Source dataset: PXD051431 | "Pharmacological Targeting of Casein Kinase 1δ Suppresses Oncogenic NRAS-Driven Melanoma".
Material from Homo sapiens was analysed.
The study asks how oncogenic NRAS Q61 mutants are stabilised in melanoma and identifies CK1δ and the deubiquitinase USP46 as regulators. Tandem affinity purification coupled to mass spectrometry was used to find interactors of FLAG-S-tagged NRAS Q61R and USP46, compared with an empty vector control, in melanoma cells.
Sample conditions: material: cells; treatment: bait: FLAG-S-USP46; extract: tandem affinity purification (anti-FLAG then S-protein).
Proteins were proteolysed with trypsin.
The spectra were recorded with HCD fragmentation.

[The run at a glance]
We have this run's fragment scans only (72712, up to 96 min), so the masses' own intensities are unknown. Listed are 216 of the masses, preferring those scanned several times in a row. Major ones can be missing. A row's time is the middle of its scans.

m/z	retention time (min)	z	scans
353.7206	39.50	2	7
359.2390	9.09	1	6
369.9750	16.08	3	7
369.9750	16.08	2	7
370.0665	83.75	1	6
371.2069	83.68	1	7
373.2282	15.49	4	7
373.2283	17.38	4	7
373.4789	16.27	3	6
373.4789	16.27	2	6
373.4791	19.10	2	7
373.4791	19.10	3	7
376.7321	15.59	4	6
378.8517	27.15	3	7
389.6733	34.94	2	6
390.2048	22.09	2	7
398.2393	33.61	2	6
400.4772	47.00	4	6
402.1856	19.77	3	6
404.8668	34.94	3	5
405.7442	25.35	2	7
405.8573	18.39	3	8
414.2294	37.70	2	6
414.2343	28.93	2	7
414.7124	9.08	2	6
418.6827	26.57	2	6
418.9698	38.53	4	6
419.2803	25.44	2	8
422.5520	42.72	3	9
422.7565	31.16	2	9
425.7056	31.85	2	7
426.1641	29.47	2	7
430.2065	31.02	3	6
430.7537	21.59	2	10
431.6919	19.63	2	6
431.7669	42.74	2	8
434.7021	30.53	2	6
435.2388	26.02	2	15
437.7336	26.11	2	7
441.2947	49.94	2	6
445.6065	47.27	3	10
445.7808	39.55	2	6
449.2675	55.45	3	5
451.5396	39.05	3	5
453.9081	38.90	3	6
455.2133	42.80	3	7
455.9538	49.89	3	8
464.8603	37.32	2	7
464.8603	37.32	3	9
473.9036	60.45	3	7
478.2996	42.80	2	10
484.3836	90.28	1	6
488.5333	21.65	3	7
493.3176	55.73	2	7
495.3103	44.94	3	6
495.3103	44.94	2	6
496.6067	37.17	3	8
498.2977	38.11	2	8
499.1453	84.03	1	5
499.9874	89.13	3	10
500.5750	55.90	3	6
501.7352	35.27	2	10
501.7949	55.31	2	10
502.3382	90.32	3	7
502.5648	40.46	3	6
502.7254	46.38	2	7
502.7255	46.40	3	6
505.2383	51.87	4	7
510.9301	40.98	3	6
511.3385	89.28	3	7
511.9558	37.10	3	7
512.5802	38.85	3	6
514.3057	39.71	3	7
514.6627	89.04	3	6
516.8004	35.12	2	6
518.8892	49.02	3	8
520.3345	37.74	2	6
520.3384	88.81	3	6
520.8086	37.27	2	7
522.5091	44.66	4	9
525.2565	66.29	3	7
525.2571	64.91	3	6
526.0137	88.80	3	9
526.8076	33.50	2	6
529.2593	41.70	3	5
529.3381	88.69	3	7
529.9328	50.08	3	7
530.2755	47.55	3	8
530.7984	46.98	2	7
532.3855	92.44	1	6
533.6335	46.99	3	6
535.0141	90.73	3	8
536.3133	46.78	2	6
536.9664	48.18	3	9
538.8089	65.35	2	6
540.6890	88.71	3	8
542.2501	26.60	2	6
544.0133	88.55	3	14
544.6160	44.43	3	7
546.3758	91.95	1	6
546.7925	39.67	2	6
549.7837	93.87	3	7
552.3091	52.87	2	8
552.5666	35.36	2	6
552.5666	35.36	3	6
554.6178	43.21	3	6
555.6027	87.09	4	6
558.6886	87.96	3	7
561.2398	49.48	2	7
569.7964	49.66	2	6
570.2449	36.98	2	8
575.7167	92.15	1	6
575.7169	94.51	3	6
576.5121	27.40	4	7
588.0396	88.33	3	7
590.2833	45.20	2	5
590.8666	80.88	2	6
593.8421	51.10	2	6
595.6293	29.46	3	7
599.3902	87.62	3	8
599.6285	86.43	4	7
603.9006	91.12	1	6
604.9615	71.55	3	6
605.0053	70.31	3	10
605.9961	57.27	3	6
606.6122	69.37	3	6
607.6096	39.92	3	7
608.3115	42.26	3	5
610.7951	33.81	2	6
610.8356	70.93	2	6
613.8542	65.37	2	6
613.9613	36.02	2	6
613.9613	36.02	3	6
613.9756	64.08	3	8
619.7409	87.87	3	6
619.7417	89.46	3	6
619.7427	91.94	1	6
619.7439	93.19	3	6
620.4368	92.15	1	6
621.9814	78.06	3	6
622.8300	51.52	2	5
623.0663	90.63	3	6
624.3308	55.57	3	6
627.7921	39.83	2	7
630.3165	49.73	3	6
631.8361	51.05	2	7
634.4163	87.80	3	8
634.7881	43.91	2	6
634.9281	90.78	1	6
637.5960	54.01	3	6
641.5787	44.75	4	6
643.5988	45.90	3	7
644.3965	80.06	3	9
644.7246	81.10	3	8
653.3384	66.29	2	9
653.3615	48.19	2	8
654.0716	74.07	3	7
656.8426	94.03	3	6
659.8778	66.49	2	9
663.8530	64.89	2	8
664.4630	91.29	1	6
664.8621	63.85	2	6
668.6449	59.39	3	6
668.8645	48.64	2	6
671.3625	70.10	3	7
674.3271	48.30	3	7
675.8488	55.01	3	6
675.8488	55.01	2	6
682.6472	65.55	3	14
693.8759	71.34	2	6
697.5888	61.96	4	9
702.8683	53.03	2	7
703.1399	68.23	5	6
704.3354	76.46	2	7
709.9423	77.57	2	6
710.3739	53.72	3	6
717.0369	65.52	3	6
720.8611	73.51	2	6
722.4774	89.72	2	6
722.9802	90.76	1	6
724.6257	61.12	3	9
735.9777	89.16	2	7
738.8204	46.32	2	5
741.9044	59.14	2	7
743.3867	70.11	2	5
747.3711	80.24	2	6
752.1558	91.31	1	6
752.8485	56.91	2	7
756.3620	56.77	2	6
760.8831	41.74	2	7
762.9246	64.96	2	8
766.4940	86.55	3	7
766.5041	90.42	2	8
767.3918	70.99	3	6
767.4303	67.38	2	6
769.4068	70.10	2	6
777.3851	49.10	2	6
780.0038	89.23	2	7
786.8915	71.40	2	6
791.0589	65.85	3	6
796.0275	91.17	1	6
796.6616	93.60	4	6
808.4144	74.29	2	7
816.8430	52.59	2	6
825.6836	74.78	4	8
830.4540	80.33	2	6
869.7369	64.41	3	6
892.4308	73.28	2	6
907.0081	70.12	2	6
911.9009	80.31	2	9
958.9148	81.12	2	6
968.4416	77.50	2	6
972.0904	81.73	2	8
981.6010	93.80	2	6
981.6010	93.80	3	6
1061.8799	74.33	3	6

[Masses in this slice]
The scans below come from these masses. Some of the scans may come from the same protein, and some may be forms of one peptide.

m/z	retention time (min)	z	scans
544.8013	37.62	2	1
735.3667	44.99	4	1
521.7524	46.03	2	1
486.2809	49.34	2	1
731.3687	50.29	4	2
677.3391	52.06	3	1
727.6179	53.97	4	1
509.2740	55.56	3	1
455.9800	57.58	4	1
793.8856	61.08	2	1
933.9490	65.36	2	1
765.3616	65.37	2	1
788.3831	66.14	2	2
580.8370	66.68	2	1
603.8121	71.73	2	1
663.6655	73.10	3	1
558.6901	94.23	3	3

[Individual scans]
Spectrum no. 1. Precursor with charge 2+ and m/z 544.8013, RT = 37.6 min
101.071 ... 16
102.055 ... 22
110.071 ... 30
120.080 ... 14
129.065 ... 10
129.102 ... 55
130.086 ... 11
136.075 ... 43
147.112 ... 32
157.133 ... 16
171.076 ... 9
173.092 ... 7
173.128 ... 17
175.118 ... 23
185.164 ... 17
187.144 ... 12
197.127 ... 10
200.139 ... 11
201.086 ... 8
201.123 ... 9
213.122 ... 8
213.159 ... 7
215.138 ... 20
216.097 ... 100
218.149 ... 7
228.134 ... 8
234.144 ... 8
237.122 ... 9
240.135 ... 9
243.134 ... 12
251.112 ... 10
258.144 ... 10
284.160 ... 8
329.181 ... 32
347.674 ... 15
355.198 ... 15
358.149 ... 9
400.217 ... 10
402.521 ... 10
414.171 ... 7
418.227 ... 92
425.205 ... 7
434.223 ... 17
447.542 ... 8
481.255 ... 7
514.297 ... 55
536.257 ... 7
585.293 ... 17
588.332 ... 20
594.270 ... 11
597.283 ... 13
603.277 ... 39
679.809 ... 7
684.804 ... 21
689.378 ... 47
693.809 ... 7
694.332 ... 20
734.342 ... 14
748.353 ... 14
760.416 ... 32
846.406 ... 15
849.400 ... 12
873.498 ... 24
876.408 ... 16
What each peak is: y1+ +K (147.112); y2+ +S (234.144); y4+ +PS (418.227); y6+ +GI (588.332); y7+ +T (689.378); y8+ +A (760.416); y9+ +L (873.498); b2+ +TN (216.097); b3+ +L (329.181); b4+ +A (400.217); y1-H2O+ (129.102); y1-NH3+ (130.086); GIPS internal (355.198)
Candidate: TNLATGIPSSK
Probability: 0.99
Source protein: Transmembrane protein 230 (TMEM230, Q96A57)

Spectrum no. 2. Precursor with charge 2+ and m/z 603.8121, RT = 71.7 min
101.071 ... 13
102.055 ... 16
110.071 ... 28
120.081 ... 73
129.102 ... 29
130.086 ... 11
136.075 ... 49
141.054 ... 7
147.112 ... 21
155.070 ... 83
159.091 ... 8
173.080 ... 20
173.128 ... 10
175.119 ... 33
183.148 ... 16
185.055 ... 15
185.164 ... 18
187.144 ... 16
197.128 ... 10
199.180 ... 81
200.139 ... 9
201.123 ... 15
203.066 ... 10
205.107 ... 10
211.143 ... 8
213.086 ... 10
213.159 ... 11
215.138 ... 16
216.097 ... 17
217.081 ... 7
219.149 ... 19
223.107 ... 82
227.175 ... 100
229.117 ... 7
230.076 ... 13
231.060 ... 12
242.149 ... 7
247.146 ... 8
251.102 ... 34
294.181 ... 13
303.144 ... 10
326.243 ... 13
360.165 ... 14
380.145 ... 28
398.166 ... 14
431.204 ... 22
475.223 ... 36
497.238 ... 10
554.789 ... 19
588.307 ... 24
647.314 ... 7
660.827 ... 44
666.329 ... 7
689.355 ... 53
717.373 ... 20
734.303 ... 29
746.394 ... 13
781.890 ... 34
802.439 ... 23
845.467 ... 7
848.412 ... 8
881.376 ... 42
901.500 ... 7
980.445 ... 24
What each peak is: y2+ +FH (303.144); y3+ +G (360.165); y4+ +A (431.204); y7+ +STD (734.303); y8+ +F (881.376); y9+ +V (980.445); b2+ +LL (227.175); b3+ +V (326.243); a2+ (199.180); immonium H (110.071); immonium F (120.081)
Candidate: LLVFSTDAGFH
Probability: 0.99
Source protein: Integrin beta-1 (ITGB1, P05556)

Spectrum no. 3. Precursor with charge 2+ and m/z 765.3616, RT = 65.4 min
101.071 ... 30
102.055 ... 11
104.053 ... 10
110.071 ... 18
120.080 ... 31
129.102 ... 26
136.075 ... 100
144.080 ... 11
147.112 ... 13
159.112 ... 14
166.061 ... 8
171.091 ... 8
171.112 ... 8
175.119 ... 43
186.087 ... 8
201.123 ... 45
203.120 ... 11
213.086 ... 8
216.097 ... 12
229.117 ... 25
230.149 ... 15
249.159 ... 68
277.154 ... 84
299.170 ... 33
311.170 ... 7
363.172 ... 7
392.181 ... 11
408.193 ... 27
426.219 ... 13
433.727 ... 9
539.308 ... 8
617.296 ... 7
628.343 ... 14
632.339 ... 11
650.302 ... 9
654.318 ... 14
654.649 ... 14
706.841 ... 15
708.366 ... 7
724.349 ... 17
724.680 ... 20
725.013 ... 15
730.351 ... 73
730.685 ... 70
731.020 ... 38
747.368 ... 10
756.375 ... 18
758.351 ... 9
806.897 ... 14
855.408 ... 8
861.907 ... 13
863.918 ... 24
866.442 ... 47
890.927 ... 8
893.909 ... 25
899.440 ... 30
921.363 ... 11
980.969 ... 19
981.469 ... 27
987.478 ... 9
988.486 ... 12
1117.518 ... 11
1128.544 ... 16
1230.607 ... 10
What each peak is: y1+ +R (175.119); y3+ +HN (426.219); y4+ +I (539.308); y7+ +PTE (866.442); y7++ (433.727); y8+ +D (981.469); y9+ +F (1128.544); immonium E (102.055); immonium M (104.053); immonium H (110.071); immonium F (120.080)
Candidate: NMGVFDPTEIHNR
Probability: 0.85
Source protein: Protein cornichon homolog 4 (CNIH4, Q9P003)

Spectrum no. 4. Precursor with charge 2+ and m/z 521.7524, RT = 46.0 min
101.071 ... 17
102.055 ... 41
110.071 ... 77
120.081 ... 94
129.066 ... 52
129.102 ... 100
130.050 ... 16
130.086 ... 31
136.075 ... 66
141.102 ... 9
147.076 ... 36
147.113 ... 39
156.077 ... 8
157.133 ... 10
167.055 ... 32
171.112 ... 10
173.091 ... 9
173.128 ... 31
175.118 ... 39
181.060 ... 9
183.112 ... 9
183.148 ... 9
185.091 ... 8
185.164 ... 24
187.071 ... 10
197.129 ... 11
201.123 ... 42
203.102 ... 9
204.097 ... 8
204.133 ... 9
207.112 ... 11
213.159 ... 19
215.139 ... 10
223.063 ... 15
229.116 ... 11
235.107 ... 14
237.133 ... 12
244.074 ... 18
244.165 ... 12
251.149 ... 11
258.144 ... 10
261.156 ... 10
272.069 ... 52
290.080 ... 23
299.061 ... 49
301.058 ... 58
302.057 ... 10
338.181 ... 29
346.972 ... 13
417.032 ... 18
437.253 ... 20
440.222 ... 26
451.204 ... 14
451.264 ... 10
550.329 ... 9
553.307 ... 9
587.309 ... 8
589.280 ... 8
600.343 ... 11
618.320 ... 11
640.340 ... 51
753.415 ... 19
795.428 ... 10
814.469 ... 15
What each peak is: y1+ +Q (147.076); y2+ +G (204.097); y4+ +HV (440.222); y5+ +I (553.307); y6+ +S (640.340); y7+ +I (753.415); b2+ +EC[Carbamidomethyl] (290.080); y1-H2O+ (129.066); y1-NH3+ (130.050); y2-NH3+ (187.071); b2-H2O+ (272.069); a1+ (102.055); SIH internal (338.181); ISIH internal (451.264); immonium Q (101.071); immonium H (110.071)
Candidate: EC[Carbamidomethyl]ISIHVGQ
Probability: 0.99
Source protein: Tubulin alpha-1A chain (TUBA1A, Q71U36) (or a close relative)

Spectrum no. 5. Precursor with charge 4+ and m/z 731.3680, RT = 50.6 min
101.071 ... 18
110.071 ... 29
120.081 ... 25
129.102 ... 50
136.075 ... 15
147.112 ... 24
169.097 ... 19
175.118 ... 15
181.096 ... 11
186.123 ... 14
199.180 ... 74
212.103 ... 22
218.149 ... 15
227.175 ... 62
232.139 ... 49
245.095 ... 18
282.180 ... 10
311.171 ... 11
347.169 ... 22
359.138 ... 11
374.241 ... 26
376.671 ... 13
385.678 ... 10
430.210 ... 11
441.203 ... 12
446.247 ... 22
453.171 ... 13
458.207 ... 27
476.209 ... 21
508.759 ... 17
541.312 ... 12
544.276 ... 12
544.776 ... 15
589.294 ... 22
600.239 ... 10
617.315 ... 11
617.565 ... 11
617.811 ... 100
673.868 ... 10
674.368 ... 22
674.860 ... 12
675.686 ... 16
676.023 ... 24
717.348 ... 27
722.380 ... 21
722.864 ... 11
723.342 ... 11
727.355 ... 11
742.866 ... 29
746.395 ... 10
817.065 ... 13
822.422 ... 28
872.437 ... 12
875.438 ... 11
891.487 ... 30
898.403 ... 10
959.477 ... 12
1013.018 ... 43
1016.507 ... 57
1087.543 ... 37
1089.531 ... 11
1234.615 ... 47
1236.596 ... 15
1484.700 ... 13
What each peak is: y1+ +K (147.112); y2+ +A (218.149); y8+ (891.487); y8++ (446.247); y13++ (742.866); y15++ +MK (872.437); y18++ +PAI (1013.018); y18+++ (675.686); y22+++ (822.422); b2+ +M[Oxidation]P (245.095); b3+ +N (359.138); b4+ +V (458.207); b8+ (898.403); y1-H2O+ (129.102); b2-CH4SO+ (181.096); a4+ (430.210); PAI internal (282.180); PNV internal (311.171); PAIMK internal (541.312); immonium Q (101.071); immonium H (110.071); immonium Y (136.075); y18+++ isotope (676.023)
Candidate: M[Oxidation]PNVPNTQPAIMKPTEEHPAYTQIAK
Probability: 0.90
Source protein: Secretory carrier-associated membrane protein 1 (SCAMP1, O15126)

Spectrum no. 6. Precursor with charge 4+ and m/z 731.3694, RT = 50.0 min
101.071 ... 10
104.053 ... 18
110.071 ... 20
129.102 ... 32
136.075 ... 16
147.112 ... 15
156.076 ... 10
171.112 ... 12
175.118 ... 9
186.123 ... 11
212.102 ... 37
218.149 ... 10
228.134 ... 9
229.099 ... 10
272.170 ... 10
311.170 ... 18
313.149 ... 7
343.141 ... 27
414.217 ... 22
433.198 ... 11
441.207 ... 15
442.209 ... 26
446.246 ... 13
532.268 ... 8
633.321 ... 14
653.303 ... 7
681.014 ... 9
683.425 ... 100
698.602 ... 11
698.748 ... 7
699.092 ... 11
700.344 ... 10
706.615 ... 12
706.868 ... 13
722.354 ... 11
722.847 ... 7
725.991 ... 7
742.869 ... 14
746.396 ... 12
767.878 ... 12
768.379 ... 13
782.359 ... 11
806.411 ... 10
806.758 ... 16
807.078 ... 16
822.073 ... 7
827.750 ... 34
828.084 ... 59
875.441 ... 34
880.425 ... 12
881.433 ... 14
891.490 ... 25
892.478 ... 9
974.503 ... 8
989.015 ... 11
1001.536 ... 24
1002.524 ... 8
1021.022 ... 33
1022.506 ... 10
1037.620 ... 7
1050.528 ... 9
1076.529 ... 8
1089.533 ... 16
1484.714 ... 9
Same precursor as scan 5. A modification may sit on another residue here, which would move the fragments between the two sites. Recurring here: that scan's y1+, y2+, y8+, y8++ and y13++.
What each peak is: y1+ +K (147.112); y2+ +A (218.149); y8+ (891.490); y8++ (446.246); y13+ (1484.714); y13++ (742.869); y15++ +M[Oxidation]K (880.425); y18++ +PAI (1021.022); y18+++ (681.014); y22+++ (827.750); y25++++ +PNV (698.602); b2+ +MP (229.099); b3+ +N (343.141); b4+ +V (442.209); b6+ +PN (653.303); b14++ (768.379); y1-H2O+ (129.102); y18-CH4SO++ (989.015); y19-NH3++ (1076.529); a4+ (414.217); PNV internal (311.170); PNT internal (313.149); PNTQ internal (441.207); immonium Q (101.071); immonium M (104.053); immonium H (110.071); immonium Y (136.075); y22+++ isotope (828.084)
Candidate: MPNVPNTQPAIM[Oxidation]KPTEEHPAYTQIAK
Probability: 0.90
Source protein: Secretory carrier-associated membrane protein 1 (SCAMP1, O15126)
Another precursor seems to contribute: VAGM[Oxidation]DVELTVEER (2+, m/z 732.36): b2+ (171.112); y1+ (175.118); b3+ (228.134); y3+ (433.198); y4+ (532.268); y5+ (633.321); y6+ (746.396); y7+ (875.441); y8+ (974.503); y9+ (1089.533)

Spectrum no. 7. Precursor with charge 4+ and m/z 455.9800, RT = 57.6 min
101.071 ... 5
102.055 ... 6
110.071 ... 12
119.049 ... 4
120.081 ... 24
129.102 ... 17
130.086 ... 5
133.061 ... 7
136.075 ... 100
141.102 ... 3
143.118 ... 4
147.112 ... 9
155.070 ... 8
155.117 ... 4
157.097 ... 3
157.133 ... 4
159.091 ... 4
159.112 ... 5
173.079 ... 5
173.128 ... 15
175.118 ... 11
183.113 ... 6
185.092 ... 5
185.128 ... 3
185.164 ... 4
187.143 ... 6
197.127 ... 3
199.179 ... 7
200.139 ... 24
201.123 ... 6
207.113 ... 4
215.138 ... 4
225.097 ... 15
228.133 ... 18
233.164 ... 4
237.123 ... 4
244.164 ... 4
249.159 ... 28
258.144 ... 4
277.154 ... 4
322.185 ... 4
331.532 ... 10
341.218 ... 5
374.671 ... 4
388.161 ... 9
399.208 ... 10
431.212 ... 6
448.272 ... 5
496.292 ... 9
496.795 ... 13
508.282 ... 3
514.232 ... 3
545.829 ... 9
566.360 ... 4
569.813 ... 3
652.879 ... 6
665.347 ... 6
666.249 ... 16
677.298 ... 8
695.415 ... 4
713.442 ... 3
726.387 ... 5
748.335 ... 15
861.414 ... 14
What each peak is: y1+ +K (147.112); y4++ +LVQ (244.164); y6+ +AH (695.415); y8++ +SI (448.272); y9++ +P (496.795); y9+++ (331.532); b2+ +SH (225.097); b3+ +Y (388.161); b5+ +YD (666.249); y1-H2O+ (129.102); y1-NH3+ (130.086); y2-NH3+ (258.144); y10-NH3++ (569.813); IAH internal (322.185); LVQ internal (341.218); immonium Q (101.071); immonium H (110.071); immonium Y (136.075)
Candidate: SHYYDYPSIAHLVQK
Probability: 0.99
Source protein: Integrin beta-1 (ITGB1, P05556)

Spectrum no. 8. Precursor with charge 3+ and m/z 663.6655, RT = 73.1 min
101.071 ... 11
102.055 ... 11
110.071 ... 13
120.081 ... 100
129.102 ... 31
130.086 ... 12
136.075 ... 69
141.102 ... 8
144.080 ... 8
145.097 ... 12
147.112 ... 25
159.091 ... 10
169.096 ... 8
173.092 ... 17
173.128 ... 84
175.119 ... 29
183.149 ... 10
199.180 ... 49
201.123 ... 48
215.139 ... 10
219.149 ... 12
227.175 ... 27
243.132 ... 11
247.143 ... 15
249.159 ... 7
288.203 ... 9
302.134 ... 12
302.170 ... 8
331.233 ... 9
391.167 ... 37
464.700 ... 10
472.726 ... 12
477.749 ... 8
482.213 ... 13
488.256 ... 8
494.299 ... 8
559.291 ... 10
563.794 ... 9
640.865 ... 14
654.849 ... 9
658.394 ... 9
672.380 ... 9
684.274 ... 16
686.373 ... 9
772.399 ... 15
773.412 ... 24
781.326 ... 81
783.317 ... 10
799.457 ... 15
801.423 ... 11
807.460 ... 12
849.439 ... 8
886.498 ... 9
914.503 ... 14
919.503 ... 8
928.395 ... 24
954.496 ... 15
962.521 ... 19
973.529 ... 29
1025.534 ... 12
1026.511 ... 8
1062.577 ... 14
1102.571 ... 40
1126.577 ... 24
What each peak is: y1+ +R (175.119); y3+ +FC[Carbamidomethyl] (482.213); y5+ +SD (684.274); y6+ +P (781.326); y6++ (391.167); y7+ +F (928.395); y7++ (464.700); b2+ +IT (215.139); b6+ (686.373); b7+ +L (799.457); b8+ +Y (962.521); immonium E (102.055); immonium F (120.081); immonium Y (136.075)
Candidate: ITKDEVLYVFPSDFC[Carbamidomethyl]R
Probability: 0.99
Source protein: Lysosome membrane protein 2 (SCARB2, Q14108)

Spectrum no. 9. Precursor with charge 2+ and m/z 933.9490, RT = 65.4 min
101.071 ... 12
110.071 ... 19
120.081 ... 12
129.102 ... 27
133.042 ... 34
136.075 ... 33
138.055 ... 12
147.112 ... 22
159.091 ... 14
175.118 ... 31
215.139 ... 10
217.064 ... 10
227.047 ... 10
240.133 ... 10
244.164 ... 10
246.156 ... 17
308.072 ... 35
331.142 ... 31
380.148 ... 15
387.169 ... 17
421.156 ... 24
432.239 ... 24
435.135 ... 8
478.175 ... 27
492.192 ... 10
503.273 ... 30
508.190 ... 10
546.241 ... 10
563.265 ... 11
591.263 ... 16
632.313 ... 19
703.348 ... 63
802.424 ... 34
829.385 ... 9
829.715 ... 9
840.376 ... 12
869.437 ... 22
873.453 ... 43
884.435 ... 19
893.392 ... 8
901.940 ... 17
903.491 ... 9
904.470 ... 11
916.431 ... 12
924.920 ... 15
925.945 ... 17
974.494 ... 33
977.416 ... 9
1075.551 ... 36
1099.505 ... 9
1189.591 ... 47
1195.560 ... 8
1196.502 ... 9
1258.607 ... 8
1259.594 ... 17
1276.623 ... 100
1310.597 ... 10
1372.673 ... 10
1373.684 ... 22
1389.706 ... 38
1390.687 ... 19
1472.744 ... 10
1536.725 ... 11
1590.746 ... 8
What each peak is: y1+ +R (175.118); y2+ +A (246.156); y3+ +W (432.239); y4+ +A (503.273); y5+ +E (632.313); y6+ +A (703.348); y7+ +V (802.424); y8+ +A (873.453); y9+ +T (974.494); y10+ +T (1075.551); y11+ +N (1189.591); y12+ +S (1276.623); y13+ +L (1389.706); y14+ +M[Oxidation] (1536.725); b3+ +AVC[Carbamidomethyl] (331.142); b4+ +M[Oxidation] (478.175); b5+ +L (591.263); b8+ +SNT (893.392); y12-H2O+ (1258.607); y12-NH3+ (1259.594); y13-NH3+ (1372.673); y14-CH4SO+ (1472.744); y15-NH3++ (840.376); b8-CH4SO+ (829.385); b9-NH3+ (977.416); a5+ (563.265); p-CH4SO++ (901.940); C[Carbamidomethyl]M[Oxidation] internal (308.072); C[Carbamidomethyl]M[Oxidation]L internal (421.156); C[Carbamidomethyl]M[Oxidation]LS internal (508.190); immonium C(cam) (133.042); immonium W (159.091)
Candidate: AVC[Carbamidomethyl]M[Oxidation]LSNTTAVAEAWAR
Probability: 0.99
Source protein: Tubulin alpha-1C chain (TUBA1C, Q9BQE3)

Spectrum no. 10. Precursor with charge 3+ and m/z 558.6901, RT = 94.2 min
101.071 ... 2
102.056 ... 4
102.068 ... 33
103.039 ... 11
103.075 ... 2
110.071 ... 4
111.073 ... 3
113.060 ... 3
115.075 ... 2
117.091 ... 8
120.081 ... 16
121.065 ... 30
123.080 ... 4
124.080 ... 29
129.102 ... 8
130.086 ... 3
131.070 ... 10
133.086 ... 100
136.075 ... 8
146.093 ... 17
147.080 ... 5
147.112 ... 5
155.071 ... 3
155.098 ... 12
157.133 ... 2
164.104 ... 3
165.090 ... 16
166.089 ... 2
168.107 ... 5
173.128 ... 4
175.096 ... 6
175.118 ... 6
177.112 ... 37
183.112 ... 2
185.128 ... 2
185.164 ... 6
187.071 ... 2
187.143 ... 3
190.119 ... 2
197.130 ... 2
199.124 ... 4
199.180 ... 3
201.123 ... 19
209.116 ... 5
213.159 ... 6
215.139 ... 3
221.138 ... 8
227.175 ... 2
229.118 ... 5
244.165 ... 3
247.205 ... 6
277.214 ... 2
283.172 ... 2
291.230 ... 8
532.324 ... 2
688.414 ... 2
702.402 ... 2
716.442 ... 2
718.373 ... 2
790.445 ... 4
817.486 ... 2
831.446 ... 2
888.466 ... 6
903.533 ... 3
What each peak is: nothing assigned
Candidate: no confident match

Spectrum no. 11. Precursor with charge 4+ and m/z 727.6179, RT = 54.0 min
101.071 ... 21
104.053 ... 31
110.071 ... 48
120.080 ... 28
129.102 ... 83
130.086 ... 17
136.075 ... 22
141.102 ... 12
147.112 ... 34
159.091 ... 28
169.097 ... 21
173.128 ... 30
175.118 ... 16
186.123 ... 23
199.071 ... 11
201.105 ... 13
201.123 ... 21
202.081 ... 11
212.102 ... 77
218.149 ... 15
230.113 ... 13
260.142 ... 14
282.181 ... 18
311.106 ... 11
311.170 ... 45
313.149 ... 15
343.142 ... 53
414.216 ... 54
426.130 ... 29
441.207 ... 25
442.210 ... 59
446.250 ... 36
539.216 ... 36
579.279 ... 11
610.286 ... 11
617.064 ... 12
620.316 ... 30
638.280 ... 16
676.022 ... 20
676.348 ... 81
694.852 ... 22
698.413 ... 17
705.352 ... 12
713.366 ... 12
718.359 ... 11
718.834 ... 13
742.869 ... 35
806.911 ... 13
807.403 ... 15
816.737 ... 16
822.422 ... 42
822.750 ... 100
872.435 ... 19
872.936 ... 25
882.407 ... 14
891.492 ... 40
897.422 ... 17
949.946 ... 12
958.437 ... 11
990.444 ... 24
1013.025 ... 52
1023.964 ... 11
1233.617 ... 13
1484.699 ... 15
What each peak is: y1+ +K (147.112); y2+ +A (218.149); y8+ (891.492); y8++ (446.250); y13++ (742.869); y14++ +K (806.911); y15++ +M (872.435); y18++ +PAI (1013.025); y22+++ (822.422); b3+ +MPN (343.142); b4+ +V (442.210); b8+ (882.407); y1-H2O+ (129.102); y1-NH3+ (130.086); y2-NH3+ (201.123); a2+ (201.105); a4+ (414.216); PAI internal (282.181); PNV internal (311.170); PNT internal (313.149); PNTQ internal (441.207); immonium Q (101.071); immonium M (104.053); immonium H (110.071); immonium Y (136.075); y22+++ isotope (822.750); y15++ isotope (872.936)
Candidate: MPNVPNTQPAIMKPTEEHPAYTQIAK with an M+1 precursor
Probability: 0.80
Close rivals: MPNVPN[Deamidated]TQPAIMKPTEEHPAYTQIAK (confidence 0.05)
Source protein: Secretory carrier-associated membrane protein 1 (SCAMP1, O15126)

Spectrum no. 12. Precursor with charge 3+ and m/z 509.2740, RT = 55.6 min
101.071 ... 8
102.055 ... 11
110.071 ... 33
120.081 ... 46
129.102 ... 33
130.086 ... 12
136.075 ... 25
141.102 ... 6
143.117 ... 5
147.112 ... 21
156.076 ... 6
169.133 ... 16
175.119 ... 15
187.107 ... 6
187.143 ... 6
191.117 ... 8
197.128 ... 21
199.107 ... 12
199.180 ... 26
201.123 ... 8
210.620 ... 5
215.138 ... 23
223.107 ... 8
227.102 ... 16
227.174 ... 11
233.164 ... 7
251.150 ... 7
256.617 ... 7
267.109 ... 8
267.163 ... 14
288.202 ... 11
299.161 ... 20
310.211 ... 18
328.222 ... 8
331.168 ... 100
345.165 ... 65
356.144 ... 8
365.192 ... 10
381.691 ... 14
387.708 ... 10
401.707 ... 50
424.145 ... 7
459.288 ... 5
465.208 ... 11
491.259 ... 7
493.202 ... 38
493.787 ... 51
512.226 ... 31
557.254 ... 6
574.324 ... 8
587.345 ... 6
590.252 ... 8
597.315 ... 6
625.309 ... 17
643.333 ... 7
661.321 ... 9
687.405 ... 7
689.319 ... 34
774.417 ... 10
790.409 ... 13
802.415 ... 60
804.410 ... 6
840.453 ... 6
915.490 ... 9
What each peak is: y1+ +K (147.112); y4+ +NVV (459.288); y5+ +D (574.324); y6+ +L (687.405); b2+ +LH (251.150); b3+ +N (365.192); b4+ +M[Oxidation] (512.226); b4++ (256.617); b5+ +I (625.309); y1-H2O+ (129.102); y1-NH3+ (130.086); y3-NH3+ (328.222); a5+ (597.315); immonium H (110.071)
Candidate: LHNM[Oxidation]IVDLDNVVK
Probability: 0.99
Source protein: MICOS complex subunit MIC60 (IMMT, Q16891)

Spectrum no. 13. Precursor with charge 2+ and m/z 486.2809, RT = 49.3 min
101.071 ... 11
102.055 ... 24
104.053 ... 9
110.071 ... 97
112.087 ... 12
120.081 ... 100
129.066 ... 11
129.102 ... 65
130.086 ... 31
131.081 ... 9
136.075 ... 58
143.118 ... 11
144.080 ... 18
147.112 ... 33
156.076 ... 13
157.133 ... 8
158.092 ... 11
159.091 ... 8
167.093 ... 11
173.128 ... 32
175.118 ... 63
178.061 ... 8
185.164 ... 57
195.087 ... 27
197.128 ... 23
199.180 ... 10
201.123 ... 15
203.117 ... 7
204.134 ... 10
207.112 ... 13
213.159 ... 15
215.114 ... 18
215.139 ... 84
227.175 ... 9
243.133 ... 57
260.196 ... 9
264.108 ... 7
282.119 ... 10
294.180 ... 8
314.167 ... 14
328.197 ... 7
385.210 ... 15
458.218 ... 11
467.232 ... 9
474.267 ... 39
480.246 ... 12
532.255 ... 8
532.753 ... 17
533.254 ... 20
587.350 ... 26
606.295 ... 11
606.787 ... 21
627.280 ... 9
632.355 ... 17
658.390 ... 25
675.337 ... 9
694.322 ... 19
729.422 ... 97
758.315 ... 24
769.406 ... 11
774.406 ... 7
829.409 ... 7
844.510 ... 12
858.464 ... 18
What each peak is: y1+ +R (175.118); y4+ +GLE (474.267); y5+ +L (587.350); y5++ (294.180); y6+ +A (658.390); y7+ +A (729.422); y8+ +E (858.464); b2+ +LE (243.133); b3+ +A (314.167); b4+ +A (385.210); y1-NH3+ (158.092); a2+ (215.139); immonium E (102.055); immonium R-NH3 (112.087)
Candidate: LEAALGLER
Probability: 0.99
Source protein: Clathrin heavy chain 1 (CLTC, Q00610) (or a close relative)

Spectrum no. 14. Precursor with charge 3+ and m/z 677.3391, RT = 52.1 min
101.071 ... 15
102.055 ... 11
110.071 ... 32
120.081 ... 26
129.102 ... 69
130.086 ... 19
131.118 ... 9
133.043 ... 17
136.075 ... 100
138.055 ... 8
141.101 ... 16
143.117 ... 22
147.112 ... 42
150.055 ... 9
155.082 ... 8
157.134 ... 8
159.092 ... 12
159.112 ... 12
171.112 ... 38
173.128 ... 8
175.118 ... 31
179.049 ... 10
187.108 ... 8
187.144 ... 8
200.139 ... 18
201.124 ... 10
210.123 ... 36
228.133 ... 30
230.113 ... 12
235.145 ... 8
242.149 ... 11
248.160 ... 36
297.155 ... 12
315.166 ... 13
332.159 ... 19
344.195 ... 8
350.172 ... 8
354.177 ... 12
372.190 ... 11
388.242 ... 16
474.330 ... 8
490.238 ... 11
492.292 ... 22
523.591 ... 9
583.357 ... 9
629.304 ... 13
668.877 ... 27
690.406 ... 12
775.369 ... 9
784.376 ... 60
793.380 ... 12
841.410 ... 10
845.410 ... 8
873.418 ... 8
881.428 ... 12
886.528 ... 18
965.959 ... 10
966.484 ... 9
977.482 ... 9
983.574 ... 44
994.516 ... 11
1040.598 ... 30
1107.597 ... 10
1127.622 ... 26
What each peak is: y1+ +R (175.118); y4+ +SNN (490.238); y11++ (629.304); y14++ +TQV (793.380); y15++ +C[Carbamidomethyl] (873.418); b2+ +VA (171.112); y14-H2O++ (784.376); y15-CH4SO++ (841.410); a2+ (143.117); immonium Q (101.071); immonium E (102.055); immonium H (110.071); immonium C(cam) (133.043)
Candidate: VALC[Carbamidomethyl]TQVALGM[Oxidation]EHLSNNR with an M+1 precursor
Probability: 0.55
Close rivals: KSLSPGVSRDSSTSYTETK (confidence 0.10)
Source protein: Inactive tyrosine-protein kinase 7 (PTK7, Q13308), if the peptide is right

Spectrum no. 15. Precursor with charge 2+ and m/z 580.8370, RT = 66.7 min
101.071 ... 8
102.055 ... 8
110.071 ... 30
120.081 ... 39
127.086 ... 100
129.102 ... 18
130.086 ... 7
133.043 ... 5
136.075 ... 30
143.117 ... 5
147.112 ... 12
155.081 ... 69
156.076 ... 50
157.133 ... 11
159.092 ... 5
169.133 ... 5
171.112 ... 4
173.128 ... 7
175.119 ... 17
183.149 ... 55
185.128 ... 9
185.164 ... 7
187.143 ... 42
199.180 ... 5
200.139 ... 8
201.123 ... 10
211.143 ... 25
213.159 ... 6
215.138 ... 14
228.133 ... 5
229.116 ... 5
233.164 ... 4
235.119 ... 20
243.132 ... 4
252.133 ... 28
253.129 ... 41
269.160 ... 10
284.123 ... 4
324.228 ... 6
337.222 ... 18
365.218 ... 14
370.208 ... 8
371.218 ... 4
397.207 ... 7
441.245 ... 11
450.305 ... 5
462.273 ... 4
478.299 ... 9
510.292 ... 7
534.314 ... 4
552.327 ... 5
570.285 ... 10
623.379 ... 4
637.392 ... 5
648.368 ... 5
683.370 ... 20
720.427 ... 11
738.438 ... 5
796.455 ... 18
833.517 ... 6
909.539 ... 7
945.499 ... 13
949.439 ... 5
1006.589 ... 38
What each peak is: y1+ +H (156.076); y2+ +L (269.160); y3+ +T (370.208); y4+ +A (441.245); y5+ +E (570.285); y6+ +L (683.370); y7+ +I (796.455); y8+ +I (909.539); y9+ +P (1006.589); y10++ +P (552.327); b2+ +GP (155.081); b3+ +P (252.133); b4+ +I (365.218); b5+ +I (478.299); b7+ +LE (720.427); a2+ (127.086); a4+ (337.222); a5+ (450.305); PI-CO internal (183.149); TL-CO internal (187.143); PI internal (211.143); TL internal (215.138); LE internal (243.132); PII internal (324.228); PIILEA internal (637.392); immonium E (102.055); immonium H (110.071)
Candidate: GPPIILEATLH
Probability: 0.99
Source protein: Inactive tyrosine-protein kinase 7 (PTK7, Q13308)

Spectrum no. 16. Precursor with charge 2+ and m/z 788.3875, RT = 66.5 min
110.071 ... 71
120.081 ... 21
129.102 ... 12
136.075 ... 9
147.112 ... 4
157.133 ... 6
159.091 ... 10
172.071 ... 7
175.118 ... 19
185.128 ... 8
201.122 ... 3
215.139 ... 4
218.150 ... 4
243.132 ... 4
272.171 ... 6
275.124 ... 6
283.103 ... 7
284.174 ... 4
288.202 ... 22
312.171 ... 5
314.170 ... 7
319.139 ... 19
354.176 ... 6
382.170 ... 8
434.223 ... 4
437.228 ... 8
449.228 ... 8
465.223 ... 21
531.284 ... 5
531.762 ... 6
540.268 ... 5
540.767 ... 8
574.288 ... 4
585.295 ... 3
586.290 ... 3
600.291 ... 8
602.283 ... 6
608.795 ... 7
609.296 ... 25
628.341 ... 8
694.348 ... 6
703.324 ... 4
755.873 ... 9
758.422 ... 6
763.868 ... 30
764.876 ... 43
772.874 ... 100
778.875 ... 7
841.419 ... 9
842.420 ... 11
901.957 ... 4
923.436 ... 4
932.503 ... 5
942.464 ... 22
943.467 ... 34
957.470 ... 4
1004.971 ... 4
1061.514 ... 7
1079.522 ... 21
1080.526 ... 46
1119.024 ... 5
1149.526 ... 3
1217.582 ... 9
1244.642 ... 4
What each peak is: y1+ +R (175.118); y2+ +P (272.171); y6+ (758.422); y9+ +EDM[Oxidation] (1149.526); b2+ +LA (185.128); b3+ +E (314.170); a2+ (157.133); immonium F (120.081)
Candidate: LAEIEDM[Oxidation]PLFEPR
Probability: 0.40
Source protein: Inactive tyrosine-protein kinase 7 (PTK7, Q13308), if the peptide is right

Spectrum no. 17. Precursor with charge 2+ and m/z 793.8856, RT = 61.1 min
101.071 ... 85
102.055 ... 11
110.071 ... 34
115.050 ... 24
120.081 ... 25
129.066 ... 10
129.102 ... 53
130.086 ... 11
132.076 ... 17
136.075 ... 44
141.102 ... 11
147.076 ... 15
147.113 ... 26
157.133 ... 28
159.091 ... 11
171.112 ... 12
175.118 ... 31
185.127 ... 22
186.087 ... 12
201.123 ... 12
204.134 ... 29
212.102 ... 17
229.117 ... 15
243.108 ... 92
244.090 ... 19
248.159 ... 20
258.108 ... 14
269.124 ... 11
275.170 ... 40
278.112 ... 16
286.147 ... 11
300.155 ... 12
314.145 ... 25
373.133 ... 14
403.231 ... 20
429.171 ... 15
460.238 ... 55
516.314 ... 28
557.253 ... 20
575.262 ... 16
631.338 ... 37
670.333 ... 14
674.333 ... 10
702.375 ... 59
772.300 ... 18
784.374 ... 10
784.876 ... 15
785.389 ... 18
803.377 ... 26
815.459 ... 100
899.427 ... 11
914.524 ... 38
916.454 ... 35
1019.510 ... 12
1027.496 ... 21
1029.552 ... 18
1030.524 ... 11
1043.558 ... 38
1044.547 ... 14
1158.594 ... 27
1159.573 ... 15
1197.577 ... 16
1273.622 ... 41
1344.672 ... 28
What each peak is: y1+ +K (147.113); y2+ +G (204.134); y3+ +A (275.170); y4+ +Q (403.231); y5+ +L (516.314); y6+ +D (631.338); y7+ +A (702.375); y8+ +L (815.459); y9+ +V (914.524); y11+ +DE (1158.594); y12+ +D (1273.622); b2+ +GG (115.050); b3+ +Q (243.108); b4+ +A (314.145); b5+ +D (429.171); b8+ +DEV (772.300); y1-H2O+ (129.102); y1-NH3+ (130.086); a4+ (286.147); p-H2O++ (784.876); AG internal (129.066); LA-CO internal (157.133); LA internal (185.127); GQ internal (186.087); EV-CO internal (201.123); EV internal (229.117); LAD internal (300.155); immonium Q (101.071); immonium E (102.055)
Candidate: GGQADDEVLADLQAGK
Probability: 0.99
Source protein: Inactive tyrosine-protein kinase 7 (PTK7, Q13308)

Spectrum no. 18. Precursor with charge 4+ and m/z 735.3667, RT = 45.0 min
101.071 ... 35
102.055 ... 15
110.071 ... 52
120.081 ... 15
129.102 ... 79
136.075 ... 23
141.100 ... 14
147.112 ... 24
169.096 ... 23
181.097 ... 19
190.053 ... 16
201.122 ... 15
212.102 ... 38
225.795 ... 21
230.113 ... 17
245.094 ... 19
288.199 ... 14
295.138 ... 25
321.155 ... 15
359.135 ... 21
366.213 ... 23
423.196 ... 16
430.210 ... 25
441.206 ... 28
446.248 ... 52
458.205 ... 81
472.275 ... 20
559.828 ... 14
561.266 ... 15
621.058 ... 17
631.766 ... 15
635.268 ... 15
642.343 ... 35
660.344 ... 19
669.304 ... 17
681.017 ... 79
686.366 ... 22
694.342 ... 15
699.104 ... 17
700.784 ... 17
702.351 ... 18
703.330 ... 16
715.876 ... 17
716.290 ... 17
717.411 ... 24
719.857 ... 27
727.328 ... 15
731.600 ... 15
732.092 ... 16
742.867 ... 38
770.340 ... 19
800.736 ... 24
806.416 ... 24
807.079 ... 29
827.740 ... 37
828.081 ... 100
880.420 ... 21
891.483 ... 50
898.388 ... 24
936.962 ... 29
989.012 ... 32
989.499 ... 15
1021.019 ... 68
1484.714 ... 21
Relative to scan 6, this peptide measures about 15.99 Da heavier. The peaks in common include that scan's y8+, y8++, y13+, y13++, y15++, y18++, y18+++ and y22+++. Moved by the same mass: that scan's b2+ to 245.094, b3+ to 359.135, b4+ to 458.205, b6+ to 669.304.
What each peak is: y1+ +K (147.112); y8+ (891.483); y8++ (446.248); y12++ (694.342); y13+ +P (1484.714); y13++ (742.867); y15++ +M[Oxidation]K (880.420); y16++ +I (936.962); y18++ +PA (1021.019); y18+++ (681.017); y22+++ (827.740); b2+ +M[Oxidation]P (245.094); b3+ +N (359.135); b4+ +V (458.205); b6+ +PN (669.304); b7+ +T (770.340); b8+ +Q (898.388); y1-H2O+ (129.102); y2-NH3+ (201.122); b2-CH4SO+ (181.097); b3-CH4SO+ (295.138); a4+ (430.210); PNTQ internal (441.206); PAYTQ internal (561.266); immonium Q (101.071); immonium E (102.055); immonium H (110.071); immonium Y (136.075); y22+++ isotope (828.081)
Candidate: M[Oxidation]PNVPNTQPAIM[Oxidation]KPTEEHPAYTQIAK
Probability: 0.90
Source protein: Secretory carrier-associated membrane protein 1 (SCAMP1, O15126)

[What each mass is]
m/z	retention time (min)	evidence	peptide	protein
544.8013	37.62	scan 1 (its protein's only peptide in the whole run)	TNLATGIPSSK	TMEM230 (rests on one peptide)
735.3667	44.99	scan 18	M[Oxidation]PNVPNTQPAIM[Oxidation]KPTEEHPAYTQIAK	SCAMP1
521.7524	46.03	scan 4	EC[Carbamidomethyl]ISIHVGQ	TUBA1A (or a close relative)
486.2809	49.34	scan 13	LEAALGLER	CLTC (or a close relative)
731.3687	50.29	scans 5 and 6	MPNVPNTQPAIM[Oxidation]KPTEEHPAYTQIAK	SCAMP1
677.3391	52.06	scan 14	VALC[Carbamidomethyl]TQVALGM[Oxidation]EHLSNNR with an M+1 precursor (uncertain)	PTK7, if the peptide is right
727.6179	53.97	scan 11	MPNVPNTQPAIMKPTEEHPAYTQIAK with an M+1 precursor (modification uncertain)	SCAMP1
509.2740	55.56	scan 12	LHNM[Oxidation]IVDLDNVVK	IMMT
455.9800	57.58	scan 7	SHYYDYPSIAHLVQK	ITGB1
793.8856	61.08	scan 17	GGQADDEVLADLQAGK	PTK7
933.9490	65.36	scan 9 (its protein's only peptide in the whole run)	AVC[Carbamidomethyl]M[Oxidation]LSNTTAVAEAWAR	TUBA1C (rests on one peptide)
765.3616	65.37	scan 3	NMGVFDPTEIHNR	CNIH4
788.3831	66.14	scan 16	LAEIEDM[Oxidation]PLFEPR (only a guess)	PTK7, if the peptide is right
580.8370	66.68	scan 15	GPPIILEATLH	PTK7
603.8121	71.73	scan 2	LLVFSTDAGFH	ITGB1
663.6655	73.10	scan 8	ITKDEVLYVFPSDFC[Carbamidomethyl]R	SCARB2
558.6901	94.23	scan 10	unlabelled	-

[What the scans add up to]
- Scans 2 and 7: 2 peptides of Integrin beta-1 (ITGB1, P05556). These scans cover residues 273-283 and 311-325 of its 798 residues.
- Scans 15 and 17: 2 peptides of Inactive tyrosine-protein kinase 7 (PTK7, Q13308). These scans cover residues 308-318 and 1008-1023 of its 1070 residues. Scans 14 and 16 may belong here too.